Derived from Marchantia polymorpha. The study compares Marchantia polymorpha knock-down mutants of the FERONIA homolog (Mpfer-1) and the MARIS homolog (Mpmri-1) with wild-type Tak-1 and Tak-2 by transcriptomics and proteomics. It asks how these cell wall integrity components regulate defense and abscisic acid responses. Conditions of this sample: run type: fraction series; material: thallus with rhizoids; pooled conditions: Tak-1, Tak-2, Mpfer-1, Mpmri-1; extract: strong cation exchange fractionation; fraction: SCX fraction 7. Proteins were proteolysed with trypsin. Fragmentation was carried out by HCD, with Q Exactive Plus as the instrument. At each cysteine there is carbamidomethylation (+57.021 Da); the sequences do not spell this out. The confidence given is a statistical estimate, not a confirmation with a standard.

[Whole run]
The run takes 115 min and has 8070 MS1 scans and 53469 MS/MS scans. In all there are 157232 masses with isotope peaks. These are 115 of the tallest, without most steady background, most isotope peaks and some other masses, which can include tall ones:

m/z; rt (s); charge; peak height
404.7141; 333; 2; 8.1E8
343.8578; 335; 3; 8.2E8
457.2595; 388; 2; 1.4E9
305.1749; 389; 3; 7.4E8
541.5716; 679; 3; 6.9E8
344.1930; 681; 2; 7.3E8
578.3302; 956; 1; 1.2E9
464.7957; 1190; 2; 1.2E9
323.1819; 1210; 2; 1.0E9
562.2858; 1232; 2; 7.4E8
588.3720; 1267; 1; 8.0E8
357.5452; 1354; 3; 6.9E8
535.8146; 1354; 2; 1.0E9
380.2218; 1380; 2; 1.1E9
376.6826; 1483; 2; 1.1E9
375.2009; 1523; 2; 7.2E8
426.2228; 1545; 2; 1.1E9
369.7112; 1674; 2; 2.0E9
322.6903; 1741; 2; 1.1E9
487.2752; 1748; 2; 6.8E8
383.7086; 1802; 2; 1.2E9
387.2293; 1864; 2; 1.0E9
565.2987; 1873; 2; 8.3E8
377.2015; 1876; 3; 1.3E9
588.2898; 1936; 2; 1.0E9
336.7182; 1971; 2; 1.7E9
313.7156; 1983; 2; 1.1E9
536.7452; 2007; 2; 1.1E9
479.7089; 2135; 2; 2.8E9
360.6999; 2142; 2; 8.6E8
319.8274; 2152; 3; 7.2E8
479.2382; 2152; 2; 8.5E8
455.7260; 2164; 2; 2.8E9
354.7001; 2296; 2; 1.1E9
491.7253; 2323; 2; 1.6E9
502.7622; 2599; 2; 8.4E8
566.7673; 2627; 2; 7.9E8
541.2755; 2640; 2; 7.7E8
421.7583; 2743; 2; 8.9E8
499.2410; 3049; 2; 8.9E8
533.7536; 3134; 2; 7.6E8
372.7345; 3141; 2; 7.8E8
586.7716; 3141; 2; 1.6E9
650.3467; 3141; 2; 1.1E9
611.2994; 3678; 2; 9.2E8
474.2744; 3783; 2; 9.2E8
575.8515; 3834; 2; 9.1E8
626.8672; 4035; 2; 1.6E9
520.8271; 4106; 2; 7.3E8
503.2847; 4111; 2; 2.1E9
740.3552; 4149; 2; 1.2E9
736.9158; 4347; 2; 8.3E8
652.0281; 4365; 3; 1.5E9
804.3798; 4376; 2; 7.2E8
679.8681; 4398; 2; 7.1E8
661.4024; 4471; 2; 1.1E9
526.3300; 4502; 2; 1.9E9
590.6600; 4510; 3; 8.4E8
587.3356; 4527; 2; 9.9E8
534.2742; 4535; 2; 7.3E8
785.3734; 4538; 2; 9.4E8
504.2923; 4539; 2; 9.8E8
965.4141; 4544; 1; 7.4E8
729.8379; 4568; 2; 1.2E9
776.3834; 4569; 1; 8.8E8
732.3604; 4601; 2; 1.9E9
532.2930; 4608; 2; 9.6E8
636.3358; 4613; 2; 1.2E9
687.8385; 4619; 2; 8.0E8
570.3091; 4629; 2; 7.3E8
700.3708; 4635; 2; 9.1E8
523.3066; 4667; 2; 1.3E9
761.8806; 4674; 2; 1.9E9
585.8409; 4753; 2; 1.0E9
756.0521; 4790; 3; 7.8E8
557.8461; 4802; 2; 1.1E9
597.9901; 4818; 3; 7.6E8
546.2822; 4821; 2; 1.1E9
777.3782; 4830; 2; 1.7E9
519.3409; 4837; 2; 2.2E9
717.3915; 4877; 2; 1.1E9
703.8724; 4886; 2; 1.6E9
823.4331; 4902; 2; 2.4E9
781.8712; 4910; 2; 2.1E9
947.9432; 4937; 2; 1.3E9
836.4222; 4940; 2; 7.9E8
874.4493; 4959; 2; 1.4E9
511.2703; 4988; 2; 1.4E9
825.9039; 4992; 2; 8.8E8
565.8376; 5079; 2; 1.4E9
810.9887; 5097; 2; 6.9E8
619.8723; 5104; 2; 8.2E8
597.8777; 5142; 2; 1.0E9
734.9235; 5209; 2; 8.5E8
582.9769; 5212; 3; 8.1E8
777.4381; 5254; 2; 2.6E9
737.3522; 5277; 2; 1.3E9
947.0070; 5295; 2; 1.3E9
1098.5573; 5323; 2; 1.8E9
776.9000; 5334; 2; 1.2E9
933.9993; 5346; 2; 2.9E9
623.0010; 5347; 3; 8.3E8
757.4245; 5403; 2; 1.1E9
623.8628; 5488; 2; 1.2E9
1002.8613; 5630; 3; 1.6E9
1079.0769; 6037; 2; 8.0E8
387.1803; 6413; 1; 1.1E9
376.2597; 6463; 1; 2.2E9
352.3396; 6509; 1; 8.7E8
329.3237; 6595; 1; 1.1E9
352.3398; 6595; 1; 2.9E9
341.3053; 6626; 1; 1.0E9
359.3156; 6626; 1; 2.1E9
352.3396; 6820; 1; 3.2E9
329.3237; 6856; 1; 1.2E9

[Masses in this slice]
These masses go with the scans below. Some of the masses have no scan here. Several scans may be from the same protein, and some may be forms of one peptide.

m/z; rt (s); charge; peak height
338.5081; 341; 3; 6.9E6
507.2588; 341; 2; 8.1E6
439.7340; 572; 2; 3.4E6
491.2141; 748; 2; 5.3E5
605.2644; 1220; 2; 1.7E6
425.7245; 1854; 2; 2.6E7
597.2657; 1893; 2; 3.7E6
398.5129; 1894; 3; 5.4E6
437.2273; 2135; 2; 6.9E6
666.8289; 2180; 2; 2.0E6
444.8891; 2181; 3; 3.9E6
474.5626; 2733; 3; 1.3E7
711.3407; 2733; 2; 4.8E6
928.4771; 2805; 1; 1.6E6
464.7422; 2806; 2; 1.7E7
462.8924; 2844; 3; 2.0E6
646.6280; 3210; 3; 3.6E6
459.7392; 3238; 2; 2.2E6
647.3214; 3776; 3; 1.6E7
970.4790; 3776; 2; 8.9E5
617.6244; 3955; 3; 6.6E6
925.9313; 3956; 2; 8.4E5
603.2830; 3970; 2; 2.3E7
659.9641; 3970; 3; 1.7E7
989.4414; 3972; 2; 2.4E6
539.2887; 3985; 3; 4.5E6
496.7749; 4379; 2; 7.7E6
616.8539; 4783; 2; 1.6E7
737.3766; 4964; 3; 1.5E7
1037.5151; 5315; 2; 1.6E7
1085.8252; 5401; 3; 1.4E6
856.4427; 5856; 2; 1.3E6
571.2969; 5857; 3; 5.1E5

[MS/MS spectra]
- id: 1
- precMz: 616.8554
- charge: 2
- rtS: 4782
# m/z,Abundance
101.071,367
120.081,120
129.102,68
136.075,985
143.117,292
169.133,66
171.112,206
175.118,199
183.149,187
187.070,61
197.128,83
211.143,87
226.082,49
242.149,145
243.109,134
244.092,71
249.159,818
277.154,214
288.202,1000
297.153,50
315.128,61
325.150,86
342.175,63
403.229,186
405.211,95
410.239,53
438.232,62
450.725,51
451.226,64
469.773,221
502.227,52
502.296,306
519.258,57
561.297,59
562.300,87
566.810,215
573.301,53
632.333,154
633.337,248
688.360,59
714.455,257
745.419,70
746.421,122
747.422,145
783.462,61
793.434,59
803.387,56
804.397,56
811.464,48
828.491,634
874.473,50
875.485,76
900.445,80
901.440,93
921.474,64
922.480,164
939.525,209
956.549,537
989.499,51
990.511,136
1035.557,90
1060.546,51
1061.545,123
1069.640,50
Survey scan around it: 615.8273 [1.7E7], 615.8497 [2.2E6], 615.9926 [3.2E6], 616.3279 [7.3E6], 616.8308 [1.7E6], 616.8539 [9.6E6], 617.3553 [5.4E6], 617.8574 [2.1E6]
Top hit: YLQNVIVDLR
Est. probability: 0.99
From: leucine--tRNA ligase (AXG93_2423s1010, A0A176VR86)
Fragment ions: 101.071 Imm-Q | 136.075 Imm-Y | 175.118 y(1) | 243.109 QN internal | 249.159 a(2) | 277.154 b(2) | 288.202 y(2) | 342.175 QNV internal | 403.229 y(3) | 405.211 b(3) | 469.773 y(8)-18^2 | 502.227 b(4)-17 | 502.296 y(4) | 519.258 b(4) | 714.455 y(6) | 811.464 y(7)-17 | 828.491 y(7) | 939.525 y(8)-17 | 956.549 y(8) | 1069.640 y(9)
Another precursor seems to contribute: GIADQIASAVER, 2+, precursor 615.33. Ions: 171.112 b(2) | 242.149 b(3) | 561.297 y(5) | 632.333 y(6) | 745.419 y(7)

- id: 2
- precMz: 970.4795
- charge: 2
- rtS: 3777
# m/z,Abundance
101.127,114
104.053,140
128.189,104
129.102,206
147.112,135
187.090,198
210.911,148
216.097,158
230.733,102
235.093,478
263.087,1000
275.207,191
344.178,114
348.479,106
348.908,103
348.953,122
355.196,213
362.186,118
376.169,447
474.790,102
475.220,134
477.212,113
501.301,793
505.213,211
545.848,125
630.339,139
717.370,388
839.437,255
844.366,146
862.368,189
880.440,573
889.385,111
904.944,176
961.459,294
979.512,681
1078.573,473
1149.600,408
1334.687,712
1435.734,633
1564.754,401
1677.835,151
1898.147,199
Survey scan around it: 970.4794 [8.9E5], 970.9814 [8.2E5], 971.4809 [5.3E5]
Top hit: MMLETGQAVVYSEPEKK
Est. probability: 0.99
From: leucine--tRNA ligase (AXG93_2423s1010, A0A176VR86)
Fragment ions: 104.053 Imm-M | 129.102 y(1)-18 | 147.112 y(1) | 235.093 a(2) | 263.087 b(2) | 275.207 y(2) | 344.178 LET internal | 355.196 PEK internal | 376.169 b(3) | 475.220 MLET internal | 501.301 y(4) | 505.213 b(4) | 630.339 y(5) | 717.370 y(6) | 839.437 y(15)^2 | 844.366 b(8)-18 | 862.368 b(8) | 880.440 y(7) | 904.944 y(16)^2 | 961.459 b(9) | 979.512 y(8) | 1078.573 y(9) | 1149.600 y(10) | 1334.687 y(12) | 1435.734 y(13) | 1564.754 y(14) | 1677.835 y(15)

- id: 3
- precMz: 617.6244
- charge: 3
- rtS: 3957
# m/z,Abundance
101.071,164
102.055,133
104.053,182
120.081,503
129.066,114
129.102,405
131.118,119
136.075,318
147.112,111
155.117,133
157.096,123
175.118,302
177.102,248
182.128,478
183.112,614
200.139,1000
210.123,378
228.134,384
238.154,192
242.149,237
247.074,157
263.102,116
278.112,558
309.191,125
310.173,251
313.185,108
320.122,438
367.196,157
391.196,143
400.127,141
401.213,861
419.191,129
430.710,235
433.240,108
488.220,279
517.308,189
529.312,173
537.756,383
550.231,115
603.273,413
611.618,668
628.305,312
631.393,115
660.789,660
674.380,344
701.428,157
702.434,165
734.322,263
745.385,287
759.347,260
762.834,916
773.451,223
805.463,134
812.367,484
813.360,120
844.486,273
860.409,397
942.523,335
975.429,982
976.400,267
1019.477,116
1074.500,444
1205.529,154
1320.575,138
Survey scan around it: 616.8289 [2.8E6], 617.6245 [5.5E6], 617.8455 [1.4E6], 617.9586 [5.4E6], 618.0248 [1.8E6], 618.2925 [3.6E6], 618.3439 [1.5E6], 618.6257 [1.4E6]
Top hit: QVVGFDMVDDESKPER
Est. probability: 0.99
From: AMP deaminase (Mp_6g15060, A0AAF6BS72)
Fragment ions: 101.071 a(1) | 102.055 Imm-E | 104.053 Imm-M | 120.081 Imm-F | 129.102 VG-28 internal | 157.096 VG internal | 175.118 y(1) | 200.139 a(2) | 210.123 b(2)-18 | 228.134 b(2) | 247.074 DM internal | 263.102 FD internal | 309.191 b(3)-18 | 310.173 b(3)-17 | 313.185 SKP internal | 320.122 GFD internal | 367.196 b(4)-17 | 401.213 y(3) | 419.191 VGFD internal | 430.710 y(7)^2 | 488.220 y(8)^2 | 529.312 y(4) | 537.756 y(9)^2 | 603.273 y(10)^2 | 611.618 prec-18^3 | 628.305 b(6)-18 | 660.789 y(11)^2 | 734.322 y(12)^2 | 745.385 y(6) | 759.347 b(7)-18 | 762.834 y(13)^2 | 812.367 y(14)^2 | 860.409 y(7) | 975.429 y(8) | 1074.500 y(9) | 1320.575 y(11)
Another precursor seems to contribute: YNIAVGLASQAK, 2+, precursor 617.84. Ions: 147.112 y(1) | 278.112 b(2) | 391.196 b(3) | 433.240 y(4) | 674.380 y(7) | 773.451 y(8) | 844.486 y(9)

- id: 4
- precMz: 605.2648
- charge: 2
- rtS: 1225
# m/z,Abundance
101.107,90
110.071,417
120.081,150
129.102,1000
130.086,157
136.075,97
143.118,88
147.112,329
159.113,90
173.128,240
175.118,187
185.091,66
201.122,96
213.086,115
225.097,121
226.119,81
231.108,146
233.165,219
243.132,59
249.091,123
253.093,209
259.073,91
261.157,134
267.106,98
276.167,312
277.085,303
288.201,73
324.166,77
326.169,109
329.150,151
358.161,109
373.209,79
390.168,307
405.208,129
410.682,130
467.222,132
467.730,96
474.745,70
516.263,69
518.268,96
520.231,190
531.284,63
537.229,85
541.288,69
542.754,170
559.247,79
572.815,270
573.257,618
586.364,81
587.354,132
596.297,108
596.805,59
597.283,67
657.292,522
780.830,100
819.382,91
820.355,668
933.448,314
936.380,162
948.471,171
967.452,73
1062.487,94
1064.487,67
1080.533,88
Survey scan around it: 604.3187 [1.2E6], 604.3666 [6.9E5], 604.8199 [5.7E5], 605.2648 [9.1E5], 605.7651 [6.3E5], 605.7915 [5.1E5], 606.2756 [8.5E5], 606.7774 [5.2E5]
Top hit: M(ox)ELYHDETR
Est. probability: 0.99
From: leucine--tRNA ligase (AXG93_2423s1010, A0A176VR86)
Fragment ions: 110.071 Imm-H | 136.075 Imm-Y | 175.118 y(1) | 213.086 b(2)-64 | 249.091 a(2) | 259.073 b(2)-18 | 276.167 y(2) | 277.085 b(2) | 326.169 b(3)-64 | 329.150 y(5)^2 | 390.168 b(3) | 405.208 y(3) | 410.682 y(6)^2 | 467.222 y(7)^2 | 520.231 y(4) | 657.292 y(5) | 820.355 y(6) | 933.448 y(7) | 1062.487 y(8)

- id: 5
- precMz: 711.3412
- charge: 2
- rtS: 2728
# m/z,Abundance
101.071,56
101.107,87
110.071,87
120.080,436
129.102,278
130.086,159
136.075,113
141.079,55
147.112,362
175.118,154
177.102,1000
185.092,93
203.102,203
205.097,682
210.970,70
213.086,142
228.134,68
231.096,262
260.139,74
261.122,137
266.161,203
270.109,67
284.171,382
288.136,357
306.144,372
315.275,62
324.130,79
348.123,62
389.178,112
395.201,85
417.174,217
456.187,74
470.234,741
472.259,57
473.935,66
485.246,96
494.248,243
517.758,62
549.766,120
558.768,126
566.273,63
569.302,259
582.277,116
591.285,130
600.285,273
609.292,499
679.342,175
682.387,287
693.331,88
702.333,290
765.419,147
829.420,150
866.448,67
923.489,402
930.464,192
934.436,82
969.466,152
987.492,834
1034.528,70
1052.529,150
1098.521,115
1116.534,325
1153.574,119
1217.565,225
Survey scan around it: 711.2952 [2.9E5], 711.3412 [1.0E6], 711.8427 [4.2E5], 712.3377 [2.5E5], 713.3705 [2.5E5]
Top hit: GFTEGTM(ox)LVGEHK
Est. probability: 0.99
From: leucine--tRNA ligase (AXG93_2423s1010, A0A176VR86)
Fragment ions: 101.107 Imm-K | 110.071 Imm-H | 120.080 Imm-F | 129.102 y(1)-18 | 130.086 y(1)-17 | 147.112 y(1) | 177.102 a(2) | 203.102 TE-28 internal | 205.097 b(2) | 213.086 TE-18 internal | 231.096 TE internal | 266.161 y(2)-18 | 284.171 y(2) | 288.136 b(3)-18 | 306.144 b(3) | 324.130 GEH internal | 395.201 y(3)-18 | 417.174 b(4)-18 | 470.234 y(4) | 485.246 y(9)-18^2 | 494.248 y(9)^2 | 549.766 y(10)-18^2 | 558.768 y(10)^2 | 569.302 y(5) | 600.285 y(11)-18^2 | 609.292 y(11)^2 | 679.342 prec-64^2 | 682.387 y(6) | 702.333 prec-18^2 | 765.419 y(7)-64 | 829.420 y(7) | 923.489 y(9)-64 | 930.464 y(8) | 934.436 b(9)-18 | 987.492 y(9) | 1052.529 y(10)-64 | 1098.521 y(10)-18 | 1116.534 y(10) | 1153.574 y(11)-64

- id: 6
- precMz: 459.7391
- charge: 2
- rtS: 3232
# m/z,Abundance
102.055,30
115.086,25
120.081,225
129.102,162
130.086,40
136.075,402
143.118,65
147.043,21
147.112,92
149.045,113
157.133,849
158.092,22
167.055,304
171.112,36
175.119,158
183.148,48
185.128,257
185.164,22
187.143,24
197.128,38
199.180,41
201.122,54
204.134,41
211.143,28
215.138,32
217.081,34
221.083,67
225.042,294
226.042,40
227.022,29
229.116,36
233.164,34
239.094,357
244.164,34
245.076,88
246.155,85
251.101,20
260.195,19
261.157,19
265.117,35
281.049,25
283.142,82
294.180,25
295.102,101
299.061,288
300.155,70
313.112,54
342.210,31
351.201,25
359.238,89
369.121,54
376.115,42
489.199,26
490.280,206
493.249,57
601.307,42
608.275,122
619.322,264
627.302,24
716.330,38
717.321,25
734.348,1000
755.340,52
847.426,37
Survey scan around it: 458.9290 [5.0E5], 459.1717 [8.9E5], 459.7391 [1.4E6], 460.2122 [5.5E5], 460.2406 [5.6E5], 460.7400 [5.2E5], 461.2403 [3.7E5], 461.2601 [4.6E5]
Top hit: ALDEMLAR
Est. probability: 0.99
From: AMP deaminase (Mp_6g15060, A0AAF6BS72)
Fragment ions: 102.055 Imm-E | 157.133 a(2) | 158.092 y(1)-17 | 175.119 y(1) | 185.128 b(2) | 201.122 LD-28 internal | 217.081 DE-28 internal | 229.116 LD internal | 245.076 DE internal | 246.155 y(2) | 300.155 b(3) | 342.210 y(3)-17 | 359.238 y(3) | 376.115 DEM internal | 489.199 LDEM internal | 490.280 y(4) | 601.307 y(5)-18 | 619.322 y(5) | 717.321 y(6)-17 | 734.348 y(6) | 847.426 y(7)

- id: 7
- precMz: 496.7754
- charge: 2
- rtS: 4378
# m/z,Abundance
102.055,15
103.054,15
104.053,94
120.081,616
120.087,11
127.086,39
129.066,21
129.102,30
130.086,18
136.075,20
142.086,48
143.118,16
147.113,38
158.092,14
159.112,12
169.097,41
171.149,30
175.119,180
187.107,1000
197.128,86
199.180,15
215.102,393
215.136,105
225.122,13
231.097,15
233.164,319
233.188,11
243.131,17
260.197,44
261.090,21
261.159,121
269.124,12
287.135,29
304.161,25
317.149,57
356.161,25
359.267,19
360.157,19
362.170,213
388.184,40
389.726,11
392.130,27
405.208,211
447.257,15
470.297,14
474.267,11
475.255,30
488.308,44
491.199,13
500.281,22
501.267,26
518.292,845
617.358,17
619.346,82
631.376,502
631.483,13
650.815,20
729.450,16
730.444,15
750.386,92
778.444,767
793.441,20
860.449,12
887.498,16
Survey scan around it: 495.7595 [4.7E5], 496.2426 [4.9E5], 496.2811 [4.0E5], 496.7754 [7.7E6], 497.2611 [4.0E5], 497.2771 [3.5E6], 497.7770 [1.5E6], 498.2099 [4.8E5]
Top hit: DVFIITER
Est. probability: 0.99
From: leucine--tRNA ligase (AXG93_2423s1010, A0A176VR86)
Fragment ions: 102.055 Imm-E | 120.081 Imm-F | 158.092 y(1)-17 | 175.119 y(1) | 187.107 a(2) | 197.128 IT-18 internal | 215.102 b(2) | 215.136 IT internal | 231.097 TE internal | 233.164 FI-28 internal | 261.159 FI internal | 287.135 y(2)-17 | 304.161 y(2) | 362.170 b(3) | 388.184 y(3)-17 | 389.726 y(6)^2 | 405.208 y(3) | 447.257 a(4) | 475.255 b(4) | 500.281 y(4)-18 | 501.267 y(4)-17 | 518.292 y(4) | 631.376 y(5) | 778.444 y(6)

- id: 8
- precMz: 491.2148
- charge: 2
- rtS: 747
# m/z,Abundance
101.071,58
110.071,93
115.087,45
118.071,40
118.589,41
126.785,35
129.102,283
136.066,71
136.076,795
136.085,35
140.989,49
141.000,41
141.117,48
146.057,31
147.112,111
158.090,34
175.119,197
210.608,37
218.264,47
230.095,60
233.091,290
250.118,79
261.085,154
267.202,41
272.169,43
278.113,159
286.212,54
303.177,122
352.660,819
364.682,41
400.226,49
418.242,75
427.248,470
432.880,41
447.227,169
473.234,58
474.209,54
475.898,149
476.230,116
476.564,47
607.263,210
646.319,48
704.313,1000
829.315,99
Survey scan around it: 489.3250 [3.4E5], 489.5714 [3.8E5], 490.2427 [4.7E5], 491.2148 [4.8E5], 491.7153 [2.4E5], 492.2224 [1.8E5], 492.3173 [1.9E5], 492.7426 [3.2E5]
Top hit: YNPCGQSR
Est. probability: 0.95
From: AMP deaminase (Mp_6g15060, A0AAF6BS72)
Fragment ions: 101.071 Imm-Q | 136.076 Imm-Y | 158.090 y(1)-17 | 175.119 y(1) | 250.118 a(2) | 261.085 b(2)-17 | 278.113 b(2) | 352.660 y(6)^2 | 447.227 y(4) | 607.263 y(5) | 704.313 y(6)

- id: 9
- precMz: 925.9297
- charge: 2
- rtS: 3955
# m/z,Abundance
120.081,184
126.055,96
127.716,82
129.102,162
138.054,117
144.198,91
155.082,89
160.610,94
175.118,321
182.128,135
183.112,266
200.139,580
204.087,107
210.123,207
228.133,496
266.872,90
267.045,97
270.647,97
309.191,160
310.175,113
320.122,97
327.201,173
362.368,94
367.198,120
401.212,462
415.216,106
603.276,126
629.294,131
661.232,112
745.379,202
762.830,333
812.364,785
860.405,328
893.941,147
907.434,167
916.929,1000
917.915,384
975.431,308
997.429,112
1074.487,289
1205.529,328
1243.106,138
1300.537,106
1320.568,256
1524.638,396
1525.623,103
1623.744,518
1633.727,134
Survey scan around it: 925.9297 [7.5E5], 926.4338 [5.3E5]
The same neutral mass as scan 3, in a different charge state and at about the same time. Recurring here: that scan's y(6), y(7), y(8), y(9), y(10)^2, y(11), y(13)^2 and y(14)^2.
Top hit: QVVGFDMVDDESKPER
Est. probability: 0.99
From: AMP deaminase (Mp_6g15060, A0AAF6BS72)
Fragment ions: 120.081 Imm-F | 175.118 y(1) | 200.139 a(2) | 210.123 b(2)-18 | 228.133 b(2) | 309.191 b(3)-18 | 310.175 b(3)-17 | 320.122 GFD internal | 327.201 b(3) | 367.198 b(4)-17 | 401.212 y(3) | 603.276 y(10)^2 | 629.294 b(6)-17 | 745.379 y(6) | 762.830 y(13)^2 | 812.364 y(14)^2 | 860.405 y(7) | 916.929 prec-18^2 | 975.431 y(8) | 1074.487 y(9) | 1205.529 y(10) | 1320.568 y(11) | 1524.638 y(13)

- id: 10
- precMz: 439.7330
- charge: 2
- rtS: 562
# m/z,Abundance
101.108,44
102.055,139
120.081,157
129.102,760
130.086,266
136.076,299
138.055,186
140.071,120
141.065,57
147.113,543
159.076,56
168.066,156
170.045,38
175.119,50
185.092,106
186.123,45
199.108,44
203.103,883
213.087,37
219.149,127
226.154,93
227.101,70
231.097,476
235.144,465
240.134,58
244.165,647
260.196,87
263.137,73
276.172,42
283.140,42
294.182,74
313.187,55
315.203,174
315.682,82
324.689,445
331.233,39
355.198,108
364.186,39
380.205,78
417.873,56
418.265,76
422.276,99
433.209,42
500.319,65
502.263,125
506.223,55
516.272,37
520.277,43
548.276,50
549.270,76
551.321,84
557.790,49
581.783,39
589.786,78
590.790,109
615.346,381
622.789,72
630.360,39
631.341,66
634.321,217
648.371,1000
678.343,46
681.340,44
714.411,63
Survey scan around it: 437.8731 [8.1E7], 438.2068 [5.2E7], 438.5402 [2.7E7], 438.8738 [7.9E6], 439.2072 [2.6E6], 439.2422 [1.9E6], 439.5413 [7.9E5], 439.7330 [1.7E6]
Top hit: TEPEKFK
Est. probability: 0.90
From: leucine--tRNA ligase (AXG93_2423s1010, A0A176VR86)
Fragment ions: 101.108 Imm-K | 102.055 Imm-E | 120.081 Imm-F | 129.102 y(1)-18 | 130.086 y(1)-17 | 147.113 y(1) | 199.108 EP-28 internal | 203.103 a(2) | 213.087 b(2)-18 | 227.101 EP internal | 231.097 b(2) | 276.172 y(2)-18 | 294.182 y(2) | 315.682 y(5)-18^2 | 324.689 y(5)^2 | 355.198 PEK internal | 380.205 y(6)-18^2 | 422.276 y(3) | 502.263 PEKF internal | 551.321 y(4) | 630.360 y(5)-18 | 631.341 y(5)-17 | 648.371 y(5)

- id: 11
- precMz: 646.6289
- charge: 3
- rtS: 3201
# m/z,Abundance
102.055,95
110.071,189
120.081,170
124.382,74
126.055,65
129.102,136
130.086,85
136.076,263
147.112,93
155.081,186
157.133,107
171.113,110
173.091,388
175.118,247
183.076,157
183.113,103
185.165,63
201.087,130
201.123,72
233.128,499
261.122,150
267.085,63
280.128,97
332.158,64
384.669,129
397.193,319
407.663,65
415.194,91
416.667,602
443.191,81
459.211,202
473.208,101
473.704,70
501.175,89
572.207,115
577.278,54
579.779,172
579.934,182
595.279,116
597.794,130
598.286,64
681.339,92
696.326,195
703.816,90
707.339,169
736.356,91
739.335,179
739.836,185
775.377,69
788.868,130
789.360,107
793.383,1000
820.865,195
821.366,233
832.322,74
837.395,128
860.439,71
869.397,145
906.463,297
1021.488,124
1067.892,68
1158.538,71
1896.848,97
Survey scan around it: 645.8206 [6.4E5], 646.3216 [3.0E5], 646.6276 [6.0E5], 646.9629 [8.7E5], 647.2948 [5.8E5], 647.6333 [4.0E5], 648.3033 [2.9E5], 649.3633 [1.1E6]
Top hit: EAPYATM(ox)HDLPTYQER
Est. probability: 0.99
From: Uncharacterized protein (AXG93_4284s1170, A0A176VS75)
Fragment ions: 102.055 a(1) | 110.071 Imm-H | 136.076 Imm-Y | 173.091 a(2) | 175.118 y(1) | 183.076 b(2)-18 | 201.087 b(2) | 233.128 PY-28 internal | 261.122 PY internal | 280.128 b(3)-18 | 332.158 APY internal | 397.193 y(6)^2 | 415.194 y(3)-17 | 443.191 b(4)-18 | 501.175 TM(ox)HD internal | 577.278 y(4)-18 | 579.779 y(9)^2 | 579.934 y(14)^3 | 595.279 y(4) | 696.326 y(5) | 703.816 y(11)^2 | 707.339 y(12)-64^2 | 739.335 y(12)^2 | 739.836 y(12)^2+i | 775.377 y(6)-18 | 788.868 y(13)-64^2 | 793.383 y(6) | 820.865 y(13)^2 | 821.366 y(13)^2+i | 837.395 y(14)-64^2 | 869.397 y(14)^2 | 906.463 y(7) | 1021.488 y(8) | 1158.538 y(9)

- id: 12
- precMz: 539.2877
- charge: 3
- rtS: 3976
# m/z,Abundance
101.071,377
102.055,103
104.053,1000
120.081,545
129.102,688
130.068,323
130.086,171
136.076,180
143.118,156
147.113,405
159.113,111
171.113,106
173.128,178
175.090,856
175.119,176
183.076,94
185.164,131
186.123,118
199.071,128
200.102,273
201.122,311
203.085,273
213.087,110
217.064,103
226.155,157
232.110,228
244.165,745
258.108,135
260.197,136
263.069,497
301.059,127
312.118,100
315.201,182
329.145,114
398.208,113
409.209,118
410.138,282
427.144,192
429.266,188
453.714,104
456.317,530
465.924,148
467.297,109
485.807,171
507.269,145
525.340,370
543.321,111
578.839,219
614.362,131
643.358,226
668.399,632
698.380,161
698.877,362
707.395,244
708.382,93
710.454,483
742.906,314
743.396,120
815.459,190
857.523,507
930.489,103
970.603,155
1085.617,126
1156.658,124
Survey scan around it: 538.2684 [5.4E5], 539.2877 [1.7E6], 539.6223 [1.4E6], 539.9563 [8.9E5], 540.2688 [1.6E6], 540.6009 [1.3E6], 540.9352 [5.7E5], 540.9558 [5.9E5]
Top hit: MAQEADIFGKPIAPK
Est. probability: 0.99
From: Phosphotransferase (AXG93_3559s1140, A0A176WNM4)
Fragment ions: 101.071 Imm-Q | 102.055 Imm-E | 104.053 Imm-M | 120.081 Imm-F | 129.102 y(1)-18 | 130.086 y(1)-17 | 147.113 y(1) | 175.090 a(2) | 186.123 GK internal | 200.102 AQ internal | 203.085 b(2) | 226.155 y(2)-18 | 244.165 y(2) | 258.108 QE internal | 315.201 y(3) | 329.145 AQE internal | 429.266 y(8)^2 | 485.807 y(9)^2 | 525.340 y(5) | 543.321 y(10)^2 | 578.839 y(11)^2 | 643.358 y(12)^2 | 698.380 y(13)-18^2 | 698.877 y(13)-17^2 | 707.395 y(13)^2 | 710.454 y(7) | 742.906 y(14)^2 | 857.523 y(8) | 970.603 y(9)

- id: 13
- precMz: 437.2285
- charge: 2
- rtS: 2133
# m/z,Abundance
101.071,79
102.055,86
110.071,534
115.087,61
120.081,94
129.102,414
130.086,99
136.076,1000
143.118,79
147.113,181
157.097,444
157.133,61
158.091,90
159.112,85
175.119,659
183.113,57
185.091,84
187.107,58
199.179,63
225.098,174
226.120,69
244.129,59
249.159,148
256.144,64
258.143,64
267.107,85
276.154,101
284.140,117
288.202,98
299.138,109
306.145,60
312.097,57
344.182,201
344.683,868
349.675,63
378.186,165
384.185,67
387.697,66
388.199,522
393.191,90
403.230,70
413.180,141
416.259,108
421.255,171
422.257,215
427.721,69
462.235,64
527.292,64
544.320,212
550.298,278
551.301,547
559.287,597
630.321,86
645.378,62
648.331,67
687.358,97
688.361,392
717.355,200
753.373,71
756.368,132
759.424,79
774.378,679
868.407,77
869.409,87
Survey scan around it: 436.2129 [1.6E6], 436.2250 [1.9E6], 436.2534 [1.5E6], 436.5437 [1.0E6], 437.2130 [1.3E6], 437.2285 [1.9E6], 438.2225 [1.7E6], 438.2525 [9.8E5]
Top hit: VGSAPWEK
Est. probability: 0.99
From: Uncharacterized protein (AXG93_4284s1170, A0A176VS75)
Fragment ions: 102.055 Imm-E | 129.102 a(2) | 130.086 y(1)-17 | 147.113 y(1) | 157.097 b(2) | 226.120 b(3)-18 | 244.129 b(3) | 258.143 y(2)-18 | 276.154 y(2) | 387.697 y(7)^2 | 413.180 PWE internal | 462.235 y(3) | 559.287 y(4) | 630.321 y(5) | 717.355 y(6) | 756.368 y(7)-18 | 774.378 y(7)

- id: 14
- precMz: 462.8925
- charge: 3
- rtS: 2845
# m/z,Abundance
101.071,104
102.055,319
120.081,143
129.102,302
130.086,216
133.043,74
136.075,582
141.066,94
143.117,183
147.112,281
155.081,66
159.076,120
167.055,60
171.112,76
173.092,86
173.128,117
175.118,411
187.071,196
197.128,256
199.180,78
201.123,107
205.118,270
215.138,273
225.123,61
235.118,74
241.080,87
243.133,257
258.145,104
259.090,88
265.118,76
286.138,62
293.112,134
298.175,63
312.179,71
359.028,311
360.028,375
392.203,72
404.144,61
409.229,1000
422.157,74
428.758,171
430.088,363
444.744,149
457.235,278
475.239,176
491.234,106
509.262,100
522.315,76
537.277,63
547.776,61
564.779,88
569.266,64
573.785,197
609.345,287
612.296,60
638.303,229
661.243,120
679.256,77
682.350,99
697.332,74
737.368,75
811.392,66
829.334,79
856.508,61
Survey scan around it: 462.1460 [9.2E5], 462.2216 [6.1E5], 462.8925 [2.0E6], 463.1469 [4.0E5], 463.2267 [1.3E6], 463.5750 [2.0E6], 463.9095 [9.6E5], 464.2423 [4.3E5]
Top hit: QEYEEVSIPHR
Est. probability: 0.99
From: Phosphotransferase (AXG93_3559s1140, A0A176WNM4)
Fragment ions: 101.071 a(1) | 102.055 Imm-E | 136.075 Imm-Y | 175.118 y(1) | 205.118 y(3)^2 | 241.080 b(2)-17 | 298.175 SIP internal | 312.179 y(2) | 392.203 y(3)-17 | 404.144 b(3)-17 | 409.229 y(3) | 422.157 EYE internal | 475.239 y(8)-17^2 | 522.315 y(4) | 609.345 y(5) | 661.243 b(5)-18 | 679.256 b(5)

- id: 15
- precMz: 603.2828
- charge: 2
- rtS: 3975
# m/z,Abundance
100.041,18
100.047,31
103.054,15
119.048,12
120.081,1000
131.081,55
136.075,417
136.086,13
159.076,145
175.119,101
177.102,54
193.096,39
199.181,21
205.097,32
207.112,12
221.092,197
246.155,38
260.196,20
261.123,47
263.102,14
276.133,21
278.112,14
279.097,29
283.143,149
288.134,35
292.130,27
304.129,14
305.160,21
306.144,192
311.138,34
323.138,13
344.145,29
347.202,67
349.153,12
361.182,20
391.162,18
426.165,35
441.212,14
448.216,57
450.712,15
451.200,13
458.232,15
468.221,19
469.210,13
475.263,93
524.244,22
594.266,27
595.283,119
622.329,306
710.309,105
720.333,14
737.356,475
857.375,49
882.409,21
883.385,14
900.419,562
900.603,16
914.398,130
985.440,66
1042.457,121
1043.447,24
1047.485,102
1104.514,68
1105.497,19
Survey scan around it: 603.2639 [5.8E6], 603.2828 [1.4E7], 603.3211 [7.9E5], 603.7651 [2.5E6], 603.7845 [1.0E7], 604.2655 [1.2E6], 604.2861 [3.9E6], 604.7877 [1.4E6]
Top hit: TGFYDFQTAR
Est. probability: 0.99
From: leucine--tRNA ligase (AXG93_2423s1010, A0A176VR86)
Fragment ions: 120.081 Imm-F | 131.081 a(2) | 136.075 Imm-Y | 159.076 b(2) | 175.119 y(1) | 177.102 GF-28 internal | 205.097 GF internal | 246.155 y(2) | 263.102 DF internal | 276.133 FQ internal | 279.097 YD internal | 283.143 FY-28 internal | 288.134 b(3)-18 | 306.144 b(3) | 311.138 FY internal | 347.202 y(3) | 391.162 DFQ internal | 426.165 FYD internal | 441.212 a(4) | 450.712 y(7)^2 | 451.200 b(4)-18 | 458.232 y(4)-17 | 469.210 b(4) | 475.263 y(4) | 524.244 y(8)^2 | 622.329 y(5) | 720.333 y(6)-17 | 737.356 y(6) | 882.409 y(7)-18 | 883.385 y(7)-17 | 900.419 y(7) | 1047.485 y(8) | 1104.514 y(9)
Another precursor seems to contribute: YGAGFDFSADR, 2+, precursor 603.26. Ions: 221.092 b(2) | 292.130 b(3) | 361.182 y(3) | 448.216 y(4) | 595.283 y(5) | 710.309 y(6) | 857.375 y(7) | 914.398 y(8) | 985.440 y(9) | 1042.457 y(10)

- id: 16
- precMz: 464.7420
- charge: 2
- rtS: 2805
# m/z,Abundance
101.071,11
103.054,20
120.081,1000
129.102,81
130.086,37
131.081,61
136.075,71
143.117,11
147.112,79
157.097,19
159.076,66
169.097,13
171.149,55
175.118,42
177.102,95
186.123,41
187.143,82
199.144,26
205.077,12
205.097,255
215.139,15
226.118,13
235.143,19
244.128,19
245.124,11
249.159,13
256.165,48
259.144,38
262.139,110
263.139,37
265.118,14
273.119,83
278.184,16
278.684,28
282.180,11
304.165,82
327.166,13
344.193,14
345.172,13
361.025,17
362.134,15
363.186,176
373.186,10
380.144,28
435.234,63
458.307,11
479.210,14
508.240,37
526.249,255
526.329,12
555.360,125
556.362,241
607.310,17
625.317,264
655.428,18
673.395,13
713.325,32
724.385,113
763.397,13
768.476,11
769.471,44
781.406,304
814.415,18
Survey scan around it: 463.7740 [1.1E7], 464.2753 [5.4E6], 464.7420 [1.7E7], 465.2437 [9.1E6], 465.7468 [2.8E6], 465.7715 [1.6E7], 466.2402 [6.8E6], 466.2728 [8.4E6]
Top hit: FGVVYTDK
Est. probability: 0.99
From: Lon N-terminal domain-containing protein (AXG93_4010s1100, A0A176VIN7)
Fragment ions: 120.081 Imm-F | 129.102 y(1)-18 | 130.086 y(1)-17 | 136.075 Imm-Y | 147.112 y(1) | 157.097 GV internal | 171.149 VV-28 internal | 177.102 a(2) | 199.144 VV internal | 205.097 b(2) | 235.143 VY-28 internal | 244.128 y(2)-18 | 256.165 GVV internal | 262.139 y(2) | 263.139 VY internal | 265.118 YT internal | 304.165 b(3) | 345.172 y(3)-18 | 362.134 YTD-18 internal | 363.186 y(3) | 380.144 YTD internal | 479.210 VYTD internal | 508.240 y(4)-18 | 526.249 y(4) | 607.310 y(5)-18 | 625.317 y(5) | 724.385 y(6) | 763.397 y(7)-18 | 781.406 y(7)

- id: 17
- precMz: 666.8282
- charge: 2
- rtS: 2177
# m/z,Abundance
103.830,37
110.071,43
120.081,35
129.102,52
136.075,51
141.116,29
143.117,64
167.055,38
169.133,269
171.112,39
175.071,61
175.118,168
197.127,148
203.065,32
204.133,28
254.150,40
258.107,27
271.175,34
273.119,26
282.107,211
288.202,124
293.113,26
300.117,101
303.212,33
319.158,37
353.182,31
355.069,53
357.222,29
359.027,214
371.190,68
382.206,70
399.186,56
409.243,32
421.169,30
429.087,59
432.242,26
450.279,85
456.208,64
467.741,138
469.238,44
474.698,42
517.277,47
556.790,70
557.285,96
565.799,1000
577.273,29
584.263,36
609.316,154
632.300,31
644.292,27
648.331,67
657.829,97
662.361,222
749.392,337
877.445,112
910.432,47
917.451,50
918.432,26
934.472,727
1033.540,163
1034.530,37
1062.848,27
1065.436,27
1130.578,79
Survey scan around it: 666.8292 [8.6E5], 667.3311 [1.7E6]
Top hit: DSPVGQSPDFKR
Est. probability: 0.99
From: leucine--tRNA ligase (AXG93_2423s1010, A0A176VR86)
Fragment ions: 120.081 Imm-F | 169.133 PV-28 internal | 175.071 a(2) | 175.118 y(1) | 197.127 PV internal | 203.065 b(2) | 254.150 PVG internal | 273.119 GQS internal | 282.107 b(3)-18 | 300.117 b(3) | 303.212 y(2) | 371.190 a(4) | 382.206 PVGQ internal | 399.186 b(4) | 450.279 y(3) | 456.208 b(5) | 467.741 y(8)^2 | 469.238 PVGQS internal | 517.277 y(9)^2 | 556.790 y(10)-18^2 | 557.285 y(10)-17^2 | 565.799 y(10)^2 | 584.263 b(6) | 609.316 y(11)^2 | 657.829 prec-18^2 | 662.361 y(5) | 749.392 y(6) | 877.445 y(7) | 917.451 y(8)-17 | 934.472 y(8) | 1033.540 y(9)

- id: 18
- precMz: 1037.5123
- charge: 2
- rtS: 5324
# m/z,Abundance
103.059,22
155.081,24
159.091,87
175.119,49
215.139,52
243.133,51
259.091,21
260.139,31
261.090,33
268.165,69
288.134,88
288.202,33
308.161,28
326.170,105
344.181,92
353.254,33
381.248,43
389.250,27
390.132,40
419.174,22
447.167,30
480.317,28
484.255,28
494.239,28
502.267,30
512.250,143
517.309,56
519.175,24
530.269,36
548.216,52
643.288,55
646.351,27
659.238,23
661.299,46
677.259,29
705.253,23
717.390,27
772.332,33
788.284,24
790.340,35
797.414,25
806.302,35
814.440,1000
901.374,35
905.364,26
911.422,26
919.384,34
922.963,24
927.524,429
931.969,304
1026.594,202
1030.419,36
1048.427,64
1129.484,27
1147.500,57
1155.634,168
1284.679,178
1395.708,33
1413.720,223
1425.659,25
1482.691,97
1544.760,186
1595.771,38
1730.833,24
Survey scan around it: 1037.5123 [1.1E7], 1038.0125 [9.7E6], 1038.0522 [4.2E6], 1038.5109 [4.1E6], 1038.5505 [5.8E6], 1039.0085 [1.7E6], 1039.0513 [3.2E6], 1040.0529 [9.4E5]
Top hit: EITWMEEEVLPAEQTLR
Est. probability: 0.99
From: leucine--tRNA ligase (AXG93_2423s1010, A0A176VR86)
Fragment ions: 159.091 Imm-W | 175.119 y(1) | 215.139 a(2) | 243.133 b(2) | 259.091 EE internal | 260.139 TW-28 internal | 261.090 ME internal | 288.134 TW internal | 288.202 y(2) | 326.170 b(3)-18 | 344.181 b(3) | 381.248 VLPA internal | 389.250 y(3) | 390.132 MEE internal | 419.174 TWM internal | 447.167 WME internal | 512.250 b(4)-18 | 517.309 y(4) | 519.175 MEEE internal | 548.216 TWME internal | 643.288 b(5)-18 | 646.351 y(5) | 661.299 b(5) | 717.390 y(6) | 772.332 b(6)-18 | 790.340 b(6) | 797.414 y(7)-17 | 814.440 y(7) | 901.374 b(7)-18 | 919.384 b(7) | 927.524 y(8) | 1026.594 y(9) | 1030.419 b(8)-18 | 1048.427 b(8) | 1129.484 b(9)-18 | 1147.500 b(9) | 1155.634 y(10) | 1284.679 y(11) | 1395.708 y(12)-18 | 1413.720 y(12) | 1544.760 y(13) | 1730.833 y(14)
Another precursor seems to contribute: VLPGLIGGSADLASSNMTLMK, 2+, precursor 1038.05. Ions: 480.317 b(5) | 1425.659 y(14) | 1482.691 y(15) | 1595.771 y(16)

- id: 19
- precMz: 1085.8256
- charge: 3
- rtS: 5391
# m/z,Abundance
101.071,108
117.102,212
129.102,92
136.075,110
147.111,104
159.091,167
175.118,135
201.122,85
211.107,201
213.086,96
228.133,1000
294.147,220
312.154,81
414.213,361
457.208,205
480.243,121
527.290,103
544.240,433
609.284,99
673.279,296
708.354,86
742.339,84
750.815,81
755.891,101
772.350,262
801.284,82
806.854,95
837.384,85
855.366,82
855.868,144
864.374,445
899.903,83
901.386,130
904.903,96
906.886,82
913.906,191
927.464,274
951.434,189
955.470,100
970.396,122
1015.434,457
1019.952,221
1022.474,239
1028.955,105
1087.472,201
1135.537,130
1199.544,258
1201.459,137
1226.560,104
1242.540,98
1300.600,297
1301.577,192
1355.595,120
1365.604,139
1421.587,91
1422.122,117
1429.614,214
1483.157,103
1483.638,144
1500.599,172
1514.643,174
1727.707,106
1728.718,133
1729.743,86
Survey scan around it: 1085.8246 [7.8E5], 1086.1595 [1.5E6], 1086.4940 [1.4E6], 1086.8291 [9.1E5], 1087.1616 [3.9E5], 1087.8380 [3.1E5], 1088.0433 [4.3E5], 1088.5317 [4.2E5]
Top hit: VQWLEDRPSDEQEDVETLANEVESYM(ox)K
Est. probability: 0.99
From: Lon N-terminal domain-containing protein (AXG93_4010s1100, A0A176VIN7)
Fragment ions: 101.071 Imm-Q | 129.102 y(1)-18 | 136.075 Imm-Y | 147.111 y(1) | 159.091 Imm-W | 211.107 b(2)-17 | 228.133 b(2) | 294.147 y(2) | 414.213 b(3) | 457.208 y(3) | 480.243 y(4)-64 | 527.290 b(4) | 544.240 y(4) | 609.284 y(5)-64 | 673.279 y(5) | 708.354 y(6)-64 | 742.339 b(12)^2 | 772.350 y(6) | 806.854 b(13)^2 | 855.366 b(14)-18^2 | 855.868 b(14)-17^2 | 864.374 b(14)^2 | 901.386 y(7) | 904.903 b(15)-18^2 | 913.906 b(15)^2 | 927.464 b(7) | 951.434 y(8)-64 | 1015.434 y(8) | 1019.952 b(17)-18^2 | 1022.474 y(9)-64 | 1028.955 b(17)^2 | 1199.544 y(10) | 1226.560 b(10) | 1242.540 b(21)^2 | 1300.600 y(11) | 1355.595 b(11) | 1429.614 y(12) | 1514.643 y(25)^2 | 1727.707 b(14) | 1728.718 b(14)+i

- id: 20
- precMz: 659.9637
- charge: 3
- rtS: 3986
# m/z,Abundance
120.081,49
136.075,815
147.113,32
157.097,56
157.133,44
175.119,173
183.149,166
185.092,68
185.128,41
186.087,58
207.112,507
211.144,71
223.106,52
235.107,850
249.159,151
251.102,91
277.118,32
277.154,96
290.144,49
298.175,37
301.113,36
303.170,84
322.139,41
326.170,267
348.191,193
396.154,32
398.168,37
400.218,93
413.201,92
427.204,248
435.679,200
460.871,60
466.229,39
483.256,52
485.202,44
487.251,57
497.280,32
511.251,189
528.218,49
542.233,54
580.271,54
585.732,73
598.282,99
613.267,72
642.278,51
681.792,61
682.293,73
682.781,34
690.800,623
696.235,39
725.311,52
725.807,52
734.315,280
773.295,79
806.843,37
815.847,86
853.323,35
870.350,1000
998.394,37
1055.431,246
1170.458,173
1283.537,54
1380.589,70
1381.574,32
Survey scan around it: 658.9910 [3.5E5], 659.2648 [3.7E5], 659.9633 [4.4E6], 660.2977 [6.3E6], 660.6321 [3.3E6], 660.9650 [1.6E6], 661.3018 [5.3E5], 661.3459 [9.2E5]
Top hit: YAIYSPLDGQPCADHDR
Est. probability: 0.99
From: leucine--tRNA ligase (AXG93_2423s1010, A0A176VR86)
Fragment ions: 136.075 Imm-Y | 157.097 SP-28 internal | 157.133 AI-28 internal | 175.119 y(1) | 183.149 PL-28 internal | 185.092 SP internal | 185.128 AI internal | 186.087 GQ internal | 207.112 a(2) | 211.144 PL internal | 223.106 YS-28 internal | 235.107 b(2) | 249.159 IY-28 internal | 251.102 YS internal | 277.154 IY internal | 290.144 y(2) | 298.175 SPL internal | 301.113 DGQ internal | 326.170 PLD internal | 348.191 b(3) | 398.168 DGQP internal | 413.201 SPLD internal | 427.204 y(3) | 435.679 y(7)^2 | 483.256 a(4) | 511.251 b(4) | 528.218 y(9)^2 | 542.233 y(4) | 580.271 b(5)-18 | 585.732 y(10)^2 | 598.282 b(5) | 613.267 y(5) | 642.278 y(11)^2 | 681.792 y(12)-18^2 | 682.293 y(12)-17^2 | 690.800 y(12)^2 | 696.235 PCADHD internal | 725.311 y(13)-18^2 | 725.807 y(13)-17^2 | 734.315 y(13)^2 | 773.295 y(6) | 806.843 y(14)-18^2 | 815.847 y(14)^2 | 853.323 y(7)-17 | 870.350 y(7) | 1055.431 y(9) | 1170.458 y(10) | 1283.537 y(11) | 1380.589 y(12)

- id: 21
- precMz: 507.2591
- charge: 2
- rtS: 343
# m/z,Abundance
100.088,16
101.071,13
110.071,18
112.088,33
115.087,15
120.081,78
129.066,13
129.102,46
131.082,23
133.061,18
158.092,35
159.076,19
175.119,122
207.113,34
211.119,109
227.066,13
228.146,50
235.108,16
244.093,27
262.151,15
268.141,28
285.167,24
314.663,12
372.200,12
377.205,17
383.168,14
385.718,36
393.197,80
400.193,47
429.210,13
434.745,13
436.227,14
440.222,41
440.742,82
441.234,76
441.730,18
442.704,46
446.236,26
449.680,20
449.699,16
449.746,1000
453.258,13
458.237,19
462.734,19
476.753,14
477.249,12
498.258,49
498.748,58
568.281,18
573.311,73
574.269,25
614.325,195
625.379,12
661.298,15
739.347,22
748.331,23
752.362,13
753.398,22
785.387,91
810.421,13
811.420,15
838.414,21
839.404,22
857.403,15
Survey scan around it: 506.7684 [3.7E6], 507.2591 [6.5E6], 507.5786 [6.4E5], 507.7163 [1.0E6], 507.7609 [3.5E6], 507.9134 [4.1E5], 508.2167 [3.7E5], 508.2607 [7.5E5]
Top hit: DQRPAPSSR
Est. probability: 0.99
From: Uncharacterized protein (AXG93_4284s1170, A0A176VS75)
Fragment ions: 101.071 Imm-Q | 112.088 Imm-R-17 | 158.092 y(1)-17 | 175.119 y(1) | 227.066 b(2)-17 | 244.093 b(2) | 262.151 y(2) | 285.167 QR internal | 372.200 a(3) | 377.205 y(7)-17^2 | 383.168 b(3)-17 | 385.718 y(7)^2 | 400.193 b(3) | 429.210 y(4)-17 | 440.742 y(8)-18^2 | 441.234 y(8)-17^2 | 446.236 y(4) | 449.746 y(8)^2 | 453.258 QRPA internal | 498.258 prec-18^2 | 498.748 prec-17^2 | 568.281 b(5) | 614.325 y(6) | 752.362 b(7) | 753.398 y(7)-17 | 839.404 b(8)

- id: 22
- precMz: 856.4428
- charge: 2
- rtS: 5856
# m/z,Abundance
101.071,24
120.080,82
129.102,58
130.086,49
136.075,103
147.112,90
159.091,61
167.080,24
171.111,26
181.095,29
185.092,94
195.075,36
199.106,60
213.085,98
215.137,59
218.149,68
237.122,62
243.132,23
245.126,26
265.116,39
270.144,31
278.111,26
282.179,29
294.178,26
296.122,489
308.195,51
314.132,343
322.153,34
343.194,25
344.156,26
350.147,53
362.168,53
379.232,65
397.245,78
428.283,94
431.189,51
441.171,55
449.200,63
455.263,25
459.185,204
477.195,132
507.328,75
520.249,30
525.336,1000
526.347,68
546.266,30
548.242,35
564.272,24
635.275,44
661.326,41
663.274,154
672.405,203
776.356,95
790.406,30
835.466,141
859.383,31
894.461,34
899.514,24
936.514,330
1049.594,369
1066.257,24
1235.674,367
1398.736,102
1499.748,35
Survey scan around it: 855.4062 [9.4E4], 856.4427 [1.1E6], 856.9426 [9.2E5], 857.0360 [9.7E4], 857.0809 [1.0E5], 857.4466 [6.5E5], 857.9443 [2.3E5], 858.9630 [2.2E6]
Top hit: DPTYWLTYFPPLAK
Est. probability: 0.99
From: leucine--tRNA ligase (AXG93_2423s1010, A0A176VR86)
Fragment ions: 120.080 Imm-F | 129.102 y(1)-18 | 130.086 y(1)-17 | 136.075 Imm-Y | 147.112 y(1) | 159.091 Imm-W | 171.111 PT-28 internal | 181.095 PT-18 internal | 185.092 a(2) | 195.075 b(2)-18 | 199.106 PT internal | 213.085 b(2) | 215.137 LT internal | 218.149 y(2) | 237.122 TY-28 internal | 245.126 FP internal | 265.116 TY internal | 282.179 PLA internal | 296.122 b(3)-18 | 308.195 PPL internal | 314.132 b(3) | 322.153 YW-28 internal | 344.156 PTY-18 internal | 350.147 YW internal | 362.168 PTY internal | 379.232 PPLA internal | 428.283 y(4) | 449.200 a(4) | 455.263 FPPL internal | 459.185 b(4)-18 | 477.195 b(4) | 525.336 y(5) | 635.275 a(5) | 661.326 PTYWL internal | 663.274 b(5) | 672.405 y(6) | 776.356 b(6) | 790.406 y(13)-17^2 | 835.466 y(7) | 936.514 y(8) | 1049.594 y(9) | 1235.674 y(10) | 1398.736 y(11)

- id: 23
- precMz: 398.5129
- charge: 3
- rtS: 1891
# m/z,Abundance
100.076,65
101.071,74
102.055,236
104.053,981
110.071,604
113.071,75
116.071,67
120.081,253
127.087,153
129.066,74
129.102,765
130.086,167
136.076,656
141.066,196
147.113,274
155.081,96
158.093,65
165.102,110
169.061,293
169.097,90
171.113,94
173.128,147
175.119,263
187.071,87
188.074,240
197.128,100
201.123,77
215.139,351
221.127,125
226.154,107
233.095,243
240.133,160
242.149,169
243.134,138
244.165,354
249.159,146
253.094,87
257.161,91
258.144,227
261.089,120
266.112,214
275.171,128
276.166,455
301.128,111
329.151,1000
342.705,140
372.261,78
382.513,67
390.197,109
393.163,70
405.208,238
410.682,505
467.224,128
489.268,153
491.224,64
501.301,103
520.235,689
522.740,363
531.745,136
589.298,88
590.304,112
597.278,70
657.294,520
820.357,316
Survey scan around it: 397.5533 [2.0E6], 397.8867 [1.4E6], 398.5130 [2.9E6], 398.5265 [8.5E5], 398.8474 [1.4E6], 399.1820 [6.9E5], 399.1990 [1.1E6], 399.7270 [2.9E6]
Relative to scan 4, this peptide measures about 16.00 Da lighter. Recurring here: that scan's y(2), y(3), y(4), y(5), y(5)^2, y(6), y(6)^2 and y(7)^2. Shifted by that mass: that scan's b(2) to 261.089.
Top hit: MELYHDETR
Est. probability: 0.99
From: leucine--tRNA ligase (AXG93_2423s1010, A0A176VR86)
Fragment ions: 102.055 Imm-E | 104.053 Imm-M | 110.071 Imm-H | 136.076 Imm-Y | 158.093 y(1)-17 | 175.119 y(1) | 215.139 EL-28 internal | 233.095 a(2) | 243.134 EL internal | 253.094 HD internal | 261.089 b(2) | 276.166 y(2) | 301.128 YH internal | 329.151 y(5)^2 | 405.208 y(3) | 410.682 y(6)^2 | 467.224 y(7)^2 | 520.235 y(4) | 522.740 y(8)-18^2 | 531.745 y(8)^2 | 657.294 y(5) | 820.357 y(6)

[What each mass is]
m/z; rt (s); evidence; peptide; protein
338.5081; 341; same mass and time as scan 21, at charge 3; DQRPAPSSR; Uncharacterized protein (A0A176VS75)
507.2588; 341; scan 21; DQRPAPSSR; Uncharacterized protein (A0A176VS75)
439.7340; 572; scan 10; TEPEKFK; leucine--tRNA ligase (A0A176VR86)
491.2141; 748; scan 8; YNPCGQSR; AMP deaminase (A0AAF6BS72)
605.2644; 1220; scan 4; M(ox)ELYHDETR; leucine--tRNA ligase (A0A176VR86)
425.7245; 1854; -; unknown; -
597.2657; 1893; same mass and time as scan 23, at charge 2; MELYHDETR; leucine--tRNA ligase (A0A176VR86)
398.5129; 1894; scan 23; MELYHDETR; leucine--tRNA ligase (A0A176VR86)
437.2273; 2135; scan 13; VGSAPWEK; Uncharacterized protein (A0A176VS75)
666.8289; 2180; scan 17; DSPVGQSPDFKR; leucine--tRNA ligase (A0A176VR86)
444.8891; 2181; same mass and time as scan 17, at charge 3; DSPVGQSPDFKR; leucine--tRNA ligase (A0A176VR86)
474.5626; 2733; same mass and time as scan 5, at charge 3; GFTEGTM(ox)LVGEHK; leucine--tRNA ligase (A0A176VR86)
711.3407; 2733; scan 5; GFTEGTM(ox)LVGEHK; leucine--tRNA ligase (A0A176VR86)
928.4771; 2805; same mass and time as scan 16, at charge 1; FGVVYTDK; Lon N-terminal domain-containing protein (A0A176VIN7)
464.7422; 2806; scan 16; FGVVYTDK; Lon N-terminal domain-containing protein (A0A176VIN7)
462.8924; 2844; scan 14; QEYEEVSIPHR; Phosphotransferase (A0A176WNM4)
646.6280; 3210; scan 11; EAPYATM(ox)HDLPTYQER; Uncharacterized protein (A0A176VS75)
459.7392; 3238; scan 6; ALDEMLAR; AMP deaminase (A0AAF6BS72)
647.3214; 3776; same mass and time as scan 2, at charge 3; MMLETGQAVVYSEPEKK; leucine--tRNA ligase (A0A176VR86)
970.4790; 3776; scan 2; MMLETGQAVVYSEPEKK; leucine--tRNA ligase (A0A176VR86)
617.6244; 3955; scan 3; QVVGFDMVDDESKPER; AMP deaminase (A0AAF6BS72)
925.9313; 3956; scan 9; QVVGFDMVDDESKPER; AMP deaminase (A0AAF6BS72)
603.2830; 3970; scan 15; TGFYDFQTAR; leucine--tRNA ligase (A0A176VR86)
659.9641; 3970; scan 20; YAIYSPLDGQPCADHDR; leucine--tRNA ligase (A0A176VR86)
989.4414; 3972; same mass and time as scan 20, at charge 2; YAIYSPLDGQPCADHDR; leucine--tRNA ligase (A0A176VR86)
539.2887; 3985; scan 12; MAQEADIFGKPIAPK; Phosphotransferase (A0A176WNM4)
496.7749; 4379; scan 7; DVFIITER; leucine--tRNA ligase (A0A176VR86)
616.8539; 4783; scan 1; YLQNVIVDLR; leucine--tRNA ligase (A0A176VR86)
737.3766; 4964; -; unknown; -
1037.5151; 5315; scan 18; EITWMEEEVLPAEQTLR; leucine--tRNA ligase (A0A176VR86)
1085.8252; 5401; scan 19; VQWLEDRPSDEQEDVETLANEVESYM(ox)K; Lon N-terminal domain-containing protein (A0A176VIN7)
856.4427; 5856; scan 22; DPTYWLTYFPPLAK; leucine--tRNA ligase (A0A176VR86)
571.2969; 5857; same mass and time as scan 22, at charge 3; DPTYWLTYFPPLAK; leucine--tRNA ligase (A0A176VR86)

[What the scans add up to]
- Scans 1, 2, 4, 5, 7, 10, 15, 17, 18, 20, 22 and 23: 11 peptides of leucine--tRNA ligase (AXG93_2423s1010, A0A176VR86). These scans cover residues 163-169, 204-217, 265-281, 350-357, 499-511, 525-541, 578-586, 793-809, 846-855, 926-935 and 1005-1016 of its 1131 residues.
- Scans 3, 6, 8 and 9: 3 peptides of AMP deaminase (Mp_6g15060, A0AAF6BS72). These scans cover residues 34-41, 498-505 and 624-639 of its 870 residues.
- Scans 11, 13 and 21: 3 peptides of Uncharacterized protein (AXG93_4284s1170, A0A176VS75). These scans cover residues 156-171 and 174-190 of its 280 residues.
- Scans 12 and 14: 2 peptides of Phosphotransferase (AXG93_3559s1140, A0A176WNM4). These scans cover residues 202-212 and 412-426 of its 591 residues.
- Scans 16 and 19: 2 peptides of Lon N-terminal domain-containing protein (AXG93_4010s1100, A0A176VIN7). These scans cover residues 216-223 and 273-299 of its 385 residues.